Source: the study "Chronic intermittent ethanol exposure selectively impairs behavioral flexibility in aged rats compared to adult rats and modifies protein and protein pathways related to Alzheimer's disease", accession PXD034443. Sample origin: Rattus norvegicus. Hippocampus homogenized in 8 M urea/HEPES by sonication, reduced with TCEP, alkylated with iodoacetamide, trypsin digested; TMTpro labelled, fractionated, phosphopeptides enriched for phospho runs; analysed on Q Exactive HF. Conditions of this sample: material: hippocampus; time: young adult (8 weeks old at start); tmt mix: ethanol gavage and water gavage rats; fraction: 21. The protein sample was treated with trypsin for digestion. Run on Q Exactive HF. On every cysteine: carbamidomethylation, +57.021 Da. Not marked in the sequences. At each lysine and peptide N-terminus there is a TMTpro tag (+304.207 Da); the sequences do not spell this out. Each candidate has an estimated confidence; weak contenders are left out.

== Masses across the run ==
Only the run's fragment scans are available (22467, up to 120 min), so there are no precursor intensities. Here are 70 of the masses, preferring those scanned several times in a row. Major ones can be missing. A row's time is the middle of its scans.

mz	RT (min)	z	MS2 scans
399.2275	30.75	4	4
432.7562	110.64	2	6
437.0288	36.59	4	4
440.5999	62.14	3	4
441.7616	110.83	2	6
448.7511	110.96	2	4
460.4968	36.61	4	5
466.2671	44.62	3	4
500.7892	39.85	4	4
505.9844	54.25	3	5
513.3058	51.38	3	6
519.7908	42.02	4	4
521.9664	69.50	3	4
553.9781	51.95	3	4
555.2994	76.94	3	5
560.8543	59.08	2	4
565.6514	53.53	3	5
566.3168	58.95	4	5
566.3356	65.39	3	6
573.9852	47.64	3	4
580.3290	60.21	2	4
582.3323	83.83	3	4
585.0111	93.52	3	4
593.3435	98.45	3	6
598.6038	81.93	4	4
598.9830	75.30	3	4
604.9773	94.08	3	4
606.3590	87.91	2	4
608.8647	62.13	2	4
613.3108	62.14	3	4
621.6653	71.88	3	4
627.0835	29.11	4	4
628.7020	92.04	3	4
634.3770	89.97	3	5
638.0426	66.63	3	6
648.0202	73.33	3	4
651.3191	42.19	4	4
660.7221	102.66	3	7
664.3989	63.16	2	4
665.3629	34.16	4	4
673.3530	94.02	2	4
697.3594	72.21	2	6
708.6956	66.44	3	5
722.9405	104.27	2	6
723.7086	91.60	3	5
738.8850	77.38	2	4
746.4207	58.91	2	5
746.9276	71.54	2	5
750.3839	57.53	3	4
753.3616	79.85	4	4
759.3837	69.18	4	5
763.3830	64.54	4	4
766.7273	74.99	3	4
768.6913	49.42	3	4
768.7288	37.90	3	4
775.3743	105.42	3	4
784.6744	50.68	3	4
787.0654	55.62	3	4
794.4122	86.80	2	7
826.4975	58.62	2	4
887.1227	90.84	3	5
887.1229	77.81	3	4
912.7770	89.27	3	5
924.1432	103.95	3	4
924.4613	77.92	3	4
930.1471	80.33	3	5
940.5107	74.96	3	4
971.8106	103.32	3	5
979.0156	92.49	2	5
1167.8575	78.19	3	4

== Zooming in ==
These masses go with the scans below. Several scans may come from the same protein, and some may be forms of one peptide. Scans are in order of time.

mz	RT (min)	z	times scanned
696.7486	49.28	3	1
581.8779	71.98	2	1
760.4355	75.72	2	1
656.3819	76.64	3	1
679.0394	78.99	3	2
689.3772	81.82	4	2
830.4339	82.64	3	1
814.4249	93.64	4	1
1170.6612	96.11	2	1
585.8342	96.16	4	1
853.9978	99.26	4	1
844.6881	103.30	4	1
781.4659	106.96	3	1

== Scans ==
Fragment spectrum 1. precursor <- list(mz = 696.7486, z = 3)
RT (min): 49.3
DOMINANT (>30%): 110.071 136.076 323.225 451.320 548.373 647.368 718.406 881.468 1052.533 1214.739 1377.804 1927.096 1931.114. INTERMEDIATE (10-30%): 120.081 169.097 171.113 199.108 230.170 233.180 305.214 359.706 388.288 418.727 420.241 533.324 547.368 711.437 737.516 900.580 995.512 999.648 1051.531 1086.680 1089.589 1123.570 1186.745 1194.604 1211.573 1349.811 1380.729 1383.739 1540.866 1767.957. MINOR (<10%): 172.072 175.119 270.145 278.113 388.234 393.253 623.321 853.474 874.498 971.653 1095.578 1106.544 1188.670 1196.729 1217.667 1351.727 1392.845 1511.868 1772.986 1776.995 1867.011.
Identified fragments: 451.32 = y1, 548.37 = y2, 711.44 = y3, 874.50 = y4, 1089.59 = y6, 1351.73 = y8, 737.52 = b1, 900.58 = b2, 999.65 = b3, 1086.68 = b4, 1214.74 = b5, 1377.80 = b6, 1540.87 = b7, 1196.73 = b5-H2O, 971.65 = a3, 1186.75 = a5, 1349.81 = a6, 136.08 = immonium Y, 305.21 = tag ion
Hits:
1. KYVSQYYPK 99%
Source protein: Heterochromatin protein 1-binding protein 3 (Hp1bp3, Q6P747)

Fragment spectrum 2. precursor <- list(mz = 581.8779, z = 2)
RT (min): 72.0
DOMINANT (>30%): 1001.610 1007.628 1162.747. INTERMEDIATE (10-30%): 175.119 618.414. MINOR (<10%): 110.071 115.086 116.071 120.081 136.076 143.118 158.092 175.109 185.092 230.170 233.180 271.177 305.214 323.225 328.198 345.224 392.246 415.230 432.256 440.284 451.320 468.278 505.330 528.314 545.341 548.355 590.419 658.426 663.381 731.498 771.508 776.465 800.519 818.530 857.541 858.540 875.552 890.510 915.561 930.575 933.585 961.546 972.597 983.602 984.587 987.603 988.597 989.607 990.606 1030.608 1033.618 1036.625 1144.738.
Identified fragments: 175.12 = y1, 345.22 = y3, 432.26 = y4, 545.34 = y5, 658.43 = y6, 771.51 = y7, 392.25 = b1, 505.33 = b2, 618.41 = b3, 731.50 = b4, 818.53 = b5, 875.55 = b6, 158.09 = y1-NH3, 271.18 = y2-NH3, 328.20 = y3-NH3, 415.23 = y4-NH3, 528.31 = y5-NH3, 800.52 = b5-H2O, 857.54 = b6-H2O, 590.42 = a3, 1162.75 = parent, 305.21 = tag ion
Hits:
1. SLLLSGLR 99%
Source protein: Junctophilin-4 (Jph4, Q69FB3)

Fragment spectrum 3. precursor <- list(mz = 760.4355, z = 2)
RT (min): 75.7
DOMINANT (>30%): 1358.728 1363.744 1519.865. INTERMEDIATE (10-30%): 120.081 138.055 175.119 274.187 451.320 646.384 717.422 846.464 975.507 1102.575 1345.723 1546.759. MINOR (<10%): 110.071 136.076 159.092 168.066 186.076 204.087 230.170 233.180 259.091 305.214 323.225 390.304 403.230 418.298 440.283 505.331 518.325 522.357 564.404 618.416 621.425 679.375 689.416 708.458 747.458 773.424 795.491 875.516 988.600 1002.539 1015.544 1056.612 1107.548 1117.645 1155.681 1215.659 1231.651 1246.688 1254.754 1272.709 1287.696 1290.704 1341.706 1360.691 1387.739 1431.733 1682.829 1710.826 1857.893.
Identified fragments: 175.12 = y1, 274.19 = y2, 403.23 = y3, 1015.54 = y8, 1102.58 = y9, 418.30 = b1, 505.33 = b2, 618.42 = b3, 747.46 = b4, 875.52 = b5, 988.60 = b6, 1117.65 = b7, 1246.69 = b8, 390.30 = a1, 1519.87 = parent, 305.21 = tag ion
Hits:
1. LSLEQLEEVR 90%
Source protein: Phosphorylase b kinase gamma catalytic chain, liver/testis isoform (Phkg2, P31325)

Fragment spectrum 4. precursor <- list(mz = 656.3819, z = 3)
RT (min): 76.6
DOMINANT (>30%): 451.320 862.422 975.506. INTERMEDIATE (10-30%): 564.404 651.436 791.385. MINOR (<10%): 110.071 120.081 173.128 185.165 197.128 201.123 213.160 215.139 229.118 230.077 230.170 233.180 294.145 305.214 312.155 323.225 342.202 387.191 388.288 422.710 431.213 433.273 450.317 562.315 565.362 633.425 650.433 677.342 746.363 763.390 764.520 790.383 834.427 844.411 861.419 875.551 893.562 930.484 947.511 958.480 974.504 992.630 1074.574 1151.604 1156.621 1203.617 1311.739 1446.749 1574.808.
Identified fragments: 451.32 = y1, 564.40 = y2, 651.44 = y3, 764.52 = y4, 893.56 = y5, 992.63 = y6, 433.27 = b1, 562.32 = b2, 677.34 = b3, 791.39 = b4, 862.42 = b5, 975.51 = b6, 1074.57 = b7, 1203.62 = b8, 633.43 = y3-H2O, 875.55 = y5-H2O, 844.41 = b5-H2O, 958.48 = b6-NH3, 763.39 = a4, 834.43 = a5, 947.51 = a6, 173.13 = int(IS-CO), 185.17 = int(IV-CO), 201.12 = int(IS), 213.16 = int(IV), 229.12 = int(VE), 230.08 = int(DN), 342.20 = int(IVE), 305.21 = tag ion
Hits:
1. QEDNAIVEISLK 99%
Source protein: Tetratricopeptide repeat protein 19, mitochondrial (Ttc19, D4A6D7)

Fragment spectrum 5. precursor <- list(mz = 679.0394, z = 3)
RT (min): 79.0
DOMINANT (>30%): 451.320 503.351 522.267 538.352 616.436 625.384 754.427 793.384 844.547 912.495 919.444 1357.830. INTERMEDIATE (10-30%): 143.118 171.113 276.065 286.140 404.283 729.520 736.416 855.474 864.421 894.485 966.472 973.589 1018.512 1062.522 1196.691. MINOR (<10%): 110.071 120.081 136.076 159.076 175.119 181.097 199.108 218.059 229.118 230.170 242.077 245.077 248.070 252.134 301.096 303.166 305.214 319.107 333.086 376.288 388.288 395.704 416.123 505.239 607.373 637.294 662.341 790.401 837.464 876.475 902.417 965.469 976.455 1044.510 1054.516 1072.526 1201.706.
Identified fragments: 175.12 = y1, 522.27 = y4, 637.29 = y5, 793.38 = y7, 864.42 = y8, 965.47 = y9, 1062.52 = y10, 404.28 = b1, 503.35 = b2, 616.44 = b3, 729.52 = b4, 844.55 = b5, 973.59 = b6, 505.24 = y4-NH3, 1044.51 = y10-H2O, 376.29 = a1, 136.08 = immonium Y, 305.21 = tag ion
Hits:
1. VVILDEPTAGVDPYSR 99%
Source protein: P-type phospholipid transporter (Abca1, A0A8I5ZLK5)

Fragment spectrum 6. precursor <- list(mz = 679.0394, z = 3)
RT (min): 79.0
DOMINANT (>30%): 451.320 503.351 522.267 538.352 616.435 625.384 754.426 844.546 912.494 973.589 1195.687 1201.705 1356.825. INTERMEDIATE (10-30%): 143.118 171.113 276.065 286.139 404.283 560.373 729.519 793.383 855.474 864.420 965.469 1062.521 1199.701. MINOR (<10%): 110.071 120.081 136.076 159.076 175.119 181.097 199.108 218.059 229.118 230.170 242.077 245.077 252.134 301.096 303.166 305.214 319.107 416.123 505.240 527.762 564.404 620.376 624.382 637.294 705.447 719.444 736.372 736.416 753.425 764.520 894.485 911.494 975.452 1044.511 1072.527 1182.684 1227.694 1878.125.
Same precursor as scan 5 and at about the same time. Recurring here: that scan's b6, y1, y4, y5, y7, y8, y9 and y10.
Identified fragments: 175.12 = y1, 522.27 = y4, 637.29 = y5, 793.38 = y7, 864.42 = y8, 965.47 = y9, 1062.52 = y10, 404.28 = b1, 503.35 = b2, 616.44 = b3, 729.52 = b4, 844.55 = b5, 973.59 = b6, 505.24 = y4-NH3, 1044.51 = y10-H2O, 136.08 = immonium Y, 305.21 = tag ion
Hits:
1. VVILDEPTAGVDPYSR 99%
Source protein: P-type phospholipid transporter (Abca1, A0A8I5ZLK5)

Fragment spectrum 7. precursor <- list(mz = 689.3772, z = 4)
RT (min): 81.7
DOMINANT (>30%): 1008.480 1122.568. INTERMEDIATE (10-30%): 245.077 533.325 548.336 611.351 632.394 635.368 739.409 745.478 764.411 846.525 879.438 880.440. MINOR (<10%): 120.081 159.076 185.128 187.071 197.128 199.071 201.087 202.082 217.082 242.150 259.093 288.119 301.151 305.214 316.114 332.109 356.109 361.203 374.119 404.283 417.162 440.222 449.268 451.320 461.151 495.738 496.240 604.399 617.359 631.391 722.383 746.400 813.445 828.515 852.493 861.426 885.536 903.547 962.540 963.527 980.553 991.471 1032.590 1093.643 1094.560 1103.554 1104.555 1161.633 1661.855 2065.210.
Identified fragments: 451.32 = y1, 611.35 = y2, 739.41 = y3, 852.49 = y4, 980.55 = y5, 1093.64 = y6, 404.28 = b1, 533.33 = b2, 632.39 = b3, 745.48 = b4, 846.53 = b5, 903.55 = b6, 1032.59 = b7, 1161.63 = b8, 1661.86 = b13, 722.38 = y3-NH3, 963.53 = y5-NH3, 828.52 = b5-H2O, 885.54 = b6-H2O, 604.40 = a3, 288.12 = int(TGE), 301.15 = int(SNV), 316.11 = int(GEE), 417.16 = int(TGEE), 305.21 = tag ion
Hits:
1. VEVITGEEAESNVLQIQCK 99%
Source protein: Ran-binding protein 3 (Ranbp3, A0A8I5ZVI9)

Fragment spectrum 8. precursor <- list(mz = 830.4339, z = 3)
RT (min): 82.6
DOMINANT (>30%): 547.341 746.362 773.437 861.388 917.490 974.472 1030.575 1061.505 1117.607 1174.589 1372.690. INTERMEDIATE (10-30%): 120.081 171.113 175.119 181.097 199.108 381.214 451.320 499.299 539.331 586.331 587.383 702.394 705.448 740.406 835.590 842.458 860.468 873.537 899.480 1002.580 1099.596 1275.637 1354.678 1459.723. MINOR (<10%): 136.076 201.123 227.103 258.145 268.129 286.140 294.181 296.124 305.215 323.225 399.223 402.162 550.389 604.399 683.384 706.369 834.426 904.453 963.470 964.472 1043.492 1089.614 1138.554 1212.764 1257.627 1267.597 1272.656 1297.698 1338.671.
Identified fragments: 175.12 = y1, 499.30 = y4, 586.33 = y5, 746.36 = y6, 861.39 = y7, 974.47 = y8, 1061.51 = y9, 1174.59 = y10, 1275.64 = y11, 1372.69 = y12, 1459.72 = y13, 547.34 = b2, 773.44 = b4, 860.47 = b5, 917.49 = b6, 1030.58 = b7, 1117.61 = b8, 1043.49 = y9-H2O, 1257.63 = y11-H2O, 1354.68 = y12-H2O, 963.47 = y18-NH3 2+, 842.46 = b5-H2O, 899.48 = b6-H2O, 1099.60 = b8-H2O, 1297.70 = b10-H2O, 1002.58 = a7, 1089.61 = a8, 171.11 = int(GL), 181.10 = int(PT-H2O), 199.11 = int(PT), 201.12 = int(LS), 227.10 = int(EP), 258.15 = int(SGL), 268.13 = int(SPT-H2O), 286.14 = int(SPT), 399.22 = int(LSPT), 305.22 = tag ion
Hits:
1. LEPESGLSPTLSLDCSPNLR 99%
Source protein: 5-cytosine rRNA methyltransferase NSUN4 (Nsun4, D4A099)

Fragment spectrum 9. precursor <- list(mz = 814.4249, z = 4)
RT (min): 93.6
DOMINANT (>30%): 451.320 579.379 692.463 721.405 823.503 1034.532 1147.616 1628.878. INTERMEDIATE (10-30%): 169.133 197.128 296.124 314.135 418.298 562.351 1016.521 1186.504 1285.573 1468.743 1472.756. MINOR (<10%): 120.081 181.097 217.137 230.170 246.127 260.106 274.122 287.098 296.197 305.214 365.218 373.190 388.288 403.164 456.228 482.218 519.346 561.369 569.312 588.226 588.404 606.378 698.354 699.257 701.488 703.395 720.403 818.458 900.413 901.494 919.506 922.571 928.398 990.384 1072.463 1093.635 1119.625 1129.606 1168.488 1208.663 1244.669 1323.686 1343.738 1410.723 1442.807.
Identified fragments: 451.32 = y1, 579.38 = y2, 692.46 = y3, 823.50 = y4, 922.57 = y5, 1093.64 = y7, 1208.66 = y8, 1323.69 = y9, 1410.72 = y10, 418.30 = b1, 519.35 = b2, 606.38 = b3, 721.41 = b4, 818.46 = b5, 919.51 = b6, 1034.53 = b7, 1147.62 = b8, 1244.67 = b9, 1343.74 = b10, 1442.81 = b11, 561.37 = y2-H2O, 562.35 = y2-NH3, 703.40 = b4-H2O, 901.49 = b6-H2O, 1016.52 = b7-H2O, 1129.61 = b8-H2O, 1119.63 = a8, 169.13 = int(PV-CO), 197.13 = int(PV), 246.13 = int(CL-CO), 260.11 = int(VC), 274.12 = int(CL), 287.10 = int(N(+0.98)GN), 296.12 = int(DPT-H2O), 296.20 = int(PVV), 314.14 = int(DPT), 373.19 = int(VCL), 403.16 = int(CLE), 456.23 = int(PVVC), 569.31 = int(PVVCL), 698.35 = int(PVVCLE), 305.21 = tag ion
Hits:
1. LTSDPTDIPVVCLESDN(+0.98)GNVMIQK 98%
Source protein: Ragulator complex protein LAMTOR5 (Lamtor5, D3ZF11)

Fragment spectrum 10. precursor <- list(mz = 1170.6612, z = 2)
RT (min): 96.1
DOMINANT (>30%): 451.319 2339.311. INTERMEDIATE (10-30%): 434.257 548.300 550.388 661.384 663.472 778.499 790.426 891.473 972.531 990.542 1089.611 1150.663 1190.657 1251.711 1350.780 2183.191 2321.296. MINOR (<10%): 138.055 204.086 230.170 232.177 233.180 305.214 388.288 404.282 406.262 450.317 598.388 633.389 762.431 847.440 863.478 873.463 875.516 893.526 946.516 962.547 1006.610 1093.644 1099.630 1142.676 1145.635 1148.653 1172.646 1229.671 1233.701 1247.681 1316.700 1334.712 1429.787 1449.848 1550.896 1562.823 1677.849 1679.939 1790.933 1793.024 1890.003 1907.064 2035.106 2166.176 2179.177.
Identified fragments: 451.32 = y1, 550.39 = y2, 663.47 = y3, 778.50 = y4, 893.53 = y5, 1006.61 = y6, 1093.64 = y7, 1150.66 = y8, 1251.71 = y9, 1350.78 = y10, 1449.85 = y11, 1550.90 = y12, 1679.94 = y13, 1793.02 = y14, 1907.06 = y15, 434.26 = b1, 548.30 = b2, 661.38 = b3, 790.43 = b4, 891.47 = b5, 990.54 = b6, 1089.61 = b7, 1190.66 = b8, 1247.68 = b9, 1334.71 = b10, 1562.82 = b12, 1677.85 = b13, 1790.93 = b14, 1890.00 = b15, 875.52 = y5-H2O, 1233.70 = y9-H2O, 873.46 = b5-H2O, 972.53 = b6-H2O, 1172.65 = b8-H2O, 1229.67 = b9-H2O, 1316.70 = b10-H2O, 1429.79 = b11-H2O, 406.26 = a1, 633.39 = a3, 762.43 = a4, 863.48 = a5, 962.55 = a6, 305.21 = tag ion
Hits:
1. ENIETVVTGSLDDLVK 99%
Source protein: Superkiller complex protein 8 (Skic8, Q4V7A0)

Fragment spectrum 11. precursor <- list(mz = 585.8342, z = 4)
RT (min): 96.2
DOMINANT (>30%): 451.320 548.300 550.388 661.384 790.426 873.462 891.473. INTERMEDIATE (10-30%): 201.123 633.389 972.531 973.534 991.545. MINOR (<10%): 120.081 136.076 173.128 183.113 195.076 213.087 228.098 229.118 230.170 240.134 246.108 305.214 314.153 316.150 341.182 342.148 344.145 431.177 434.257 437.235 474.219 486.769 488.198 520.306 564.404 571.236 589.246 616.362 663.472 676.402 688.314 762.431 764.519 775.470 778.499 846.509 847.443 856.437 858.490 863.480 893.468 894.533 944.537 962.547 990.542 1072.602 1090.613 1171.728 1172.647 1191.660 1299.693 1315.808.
Same neutral mass as scan 10, in a different charge state and at about the same time. The peaks in common include scan 10's b3, b4, b5, b6, y1, y2, y3 and y4.
Identified fragments: 451.32 = y1, 550.39 = y2, 663.47 = y3, 778.50 = y4, 434.26 = b1, 548.30 = b2, 661.38 = b3, 790.43 = b4, 891.47 = b5, 990.54 = b6, 873.46 = b5-H2O, 972.53 = b6-H2O, 1172.65 = b8-H2O, 520.31 = a2, 633.39 = a3, 762.43 = a4, 863.48 = a5, 962.55 = a6, 173.13 = int(TV-CO), 183.11 = int(TV-H2O), 201.12 = int(TV), 228.10 = int(TGS-H2O), 229.12 = int(LD), 246.11 = int(TGS), 316.15 = int(SLD), 344.15 = int(LDD), 431.18 = int(SLDD), 305.21 = tag ion, 973.53 = b6-H2O M+1
Hits:
1. ENIETVVTGSLDDLVK 99%
Source protein: Superkiller complex protein 8 (Skic8, Q4V7A0)

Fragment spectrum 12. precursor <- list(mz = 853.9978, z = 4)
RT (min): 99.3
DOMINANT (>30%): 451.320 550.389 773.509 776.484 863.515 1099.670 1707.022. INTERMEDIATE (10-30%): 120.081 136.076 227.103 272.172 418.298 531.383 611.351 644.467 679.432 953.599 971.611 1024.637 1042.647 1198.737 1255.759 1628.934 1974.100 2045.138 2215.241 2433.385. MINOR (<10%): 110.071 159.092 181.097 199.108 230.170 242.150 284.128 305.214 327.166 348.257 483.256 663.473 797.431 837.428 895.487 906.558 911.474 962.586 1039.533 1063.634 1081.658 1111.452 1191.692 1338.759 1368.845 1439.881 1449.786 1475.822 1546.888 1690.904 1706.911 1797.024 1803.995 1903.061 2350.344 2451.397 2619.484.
Identified fragments: 451.32 = y1, 550.39 = y2, 679.43 = y3, 776.48 = y4, 863.52 = y5, 962.59 = y6, 1063.63 = y7, 1191.69 = y8, 1338.76 = y9, 1475.82 = y10, 1690.90 = y12, 1804.00 = y13, 1903.06 = y14, 1974.10 = y15, 2045.14 = y16, 2215.24 = y18, 418.30 = b1, 531.38 = b2, 644.47 = b3, 773.51 = b4, 971.61 = b6, 1042.65 = b7, 1099.67 = b8, 1198.74 = b9, 1255.76 = b10, 1368.85 = b11, 1439.88 = b12, 2350.34 = b20, 2451.40 = b21, 953.60 = b6-H2O, 1024.64 = b7-H2O, 1081.66 = b8-H2O, 2433.39 = b21-H2O, 2619.48 = b23-H2O, 181.10 = int(PT-H2O), 199.11 = int(PT), 227.10 = int(EP), 242.15 = int(GLA), 327.17 = int(PTAG), 483.26 = int(PTAGVG), 110.07 = immonium H, 120.08 = immonium F, 305.21 = tag ion
Hits:
1. LLIEPTAGVGLAAVLSQHFQTVSPEVK 99%
Source protein: Serine racemase (Srr, Q76EQ0)

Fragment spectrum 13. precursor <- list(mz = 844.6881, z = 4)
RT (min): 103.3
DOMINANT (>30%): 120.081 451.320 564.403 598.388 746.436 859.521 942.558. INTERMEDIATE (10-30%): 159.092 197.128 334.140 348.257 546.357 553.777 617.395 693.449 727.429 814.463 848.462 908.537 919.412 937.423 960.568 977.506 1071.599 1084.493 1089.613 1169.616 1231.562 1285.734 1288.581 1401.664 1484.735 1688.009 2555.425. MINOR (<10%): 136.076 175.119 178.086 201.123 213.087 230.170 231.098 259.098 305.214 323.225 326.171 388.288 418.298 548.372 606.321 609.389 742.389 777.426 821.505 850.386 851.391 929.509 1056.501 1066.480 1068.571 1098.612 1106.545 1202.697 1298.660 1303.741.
Identified fragments: 451.32 = y1, 564.40 = y2, 693.45 = y3, 821.51 = y4, 908.54 = y5, 1068.57 = y6, 1169.62 = y7, 1298.66 = y8, 1484.74 = y9, 546.36 = b3, 617.40 = b4, 746.44 = b5, 859.52 = b6, 960.57 = b7, 1089.61 = b8, 1202.70 = b9, 1303.74 = b10, 942.56 = b7-H2O, 1071.60 = b8-H2O, 1285.73 = b10-H2O, 201.12 = int(TV), 213.09 = int(TE-H2O), 231.10 = int(TE), 159.09 = immonium W, 305.21 = tag ion
Hits:
1. GLAAELTELTVTECVWETCSQELK 98%
Source protein: Germinal-center associated nuclear protein (Mcm3ap, A6JKD0)

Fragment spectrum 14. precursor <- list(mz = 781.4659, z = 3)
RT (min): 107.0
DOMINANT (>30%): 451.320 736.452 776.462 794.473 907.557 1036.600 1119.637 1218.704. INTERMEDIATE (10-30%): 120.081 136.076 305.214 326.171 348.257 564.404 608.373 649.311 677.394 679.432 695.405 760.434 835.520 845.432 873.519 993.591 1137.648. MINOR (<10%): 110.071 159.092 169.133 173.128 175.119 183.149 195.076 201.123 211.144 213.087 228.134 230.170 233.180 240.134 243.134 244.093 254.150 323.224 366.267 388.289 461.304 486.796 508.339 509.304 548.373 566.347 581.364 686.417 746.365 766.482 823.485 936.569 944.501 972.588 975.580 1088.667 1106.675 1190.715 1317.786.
Identified fragments: 451.32 = y1, 564.40 = y2, 679.43 = y3, 736.45 = y4, 835.52 = y5, 936.57 = y6, 993.59 = y7, 1106.68 = y8, 509.30 = b2, 608.37 = b3, 695.41 = b4, 794.47 = b5, 907.56 = b6, 1036.60 = b7, 1137.65 = b8, 975.58 = y7-H2O, 1088.67 = y8-H2O, 677.39 = b4-H2O, 776.46 = b5-H2O, 1119.64 = b8-H2O, 1218.70 = b9-H2O, 766.48 = a5, 173.13 = int(TV-CO), 201.12 = int(TV), 243.13 = int(LE), 120.08 = immonium F, 305.21 = tag ion
Hits:
1. GFVSVLETVIGTVGDIK 99%
Source protein: AP complex subunit beta (Ap4b1, A0A8I6A896)

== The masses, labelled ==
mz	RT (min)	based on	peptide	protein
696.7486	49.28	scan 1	KYVSQYYPK	Hp1bp3
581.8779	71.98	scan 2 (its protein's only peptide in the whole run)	SLLLSGLR	Jph4 (rests on one peptide)
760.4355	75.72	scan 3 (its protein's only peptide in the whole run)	LSLEQLEEVR	Phkg2 (rests on one peptide)
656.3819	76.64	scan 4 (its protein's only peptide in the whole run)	QEDNAIVEISLK	Ttc19 (rests on one peptide)
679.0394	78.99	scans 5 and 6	VVILDEPTAGVDPYSR	Abca1
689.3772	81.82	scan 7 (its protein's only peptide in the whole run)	VEVITGEEAESNVLQIQCK	Ranbp3 (rests on one peptide)
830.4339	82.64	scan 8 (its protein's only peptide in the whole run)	LEPESGLSPTLSLDCSPNLR	Nsun4 (rests on one peptide)
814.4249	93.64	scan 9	LTSDPTDIPVVCLESDN(+0.98)GNVMIQK	Lamtor5
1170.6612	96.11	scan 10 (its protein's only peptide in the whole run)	ENIETVVTGSLDDLVK	Skic8 (rests on one peptide)
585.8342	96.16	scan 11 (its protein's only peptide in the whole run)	ENIETVVTGSLDDLVK	Skic8 (rests on one peptide)
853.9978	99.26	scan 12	LLIEPTAGVGLAAVLSQHFQTVSPEVK	Srr
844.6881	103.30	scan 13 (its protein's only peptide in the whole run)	GLAAELTELTVTECVWETCSQELK	Mcm3ap (rests on one peptide)
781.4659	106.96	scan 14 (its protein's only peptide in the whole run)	GFVSVLETVIGTVGDIK	Ap4b1 (rests on one peptide)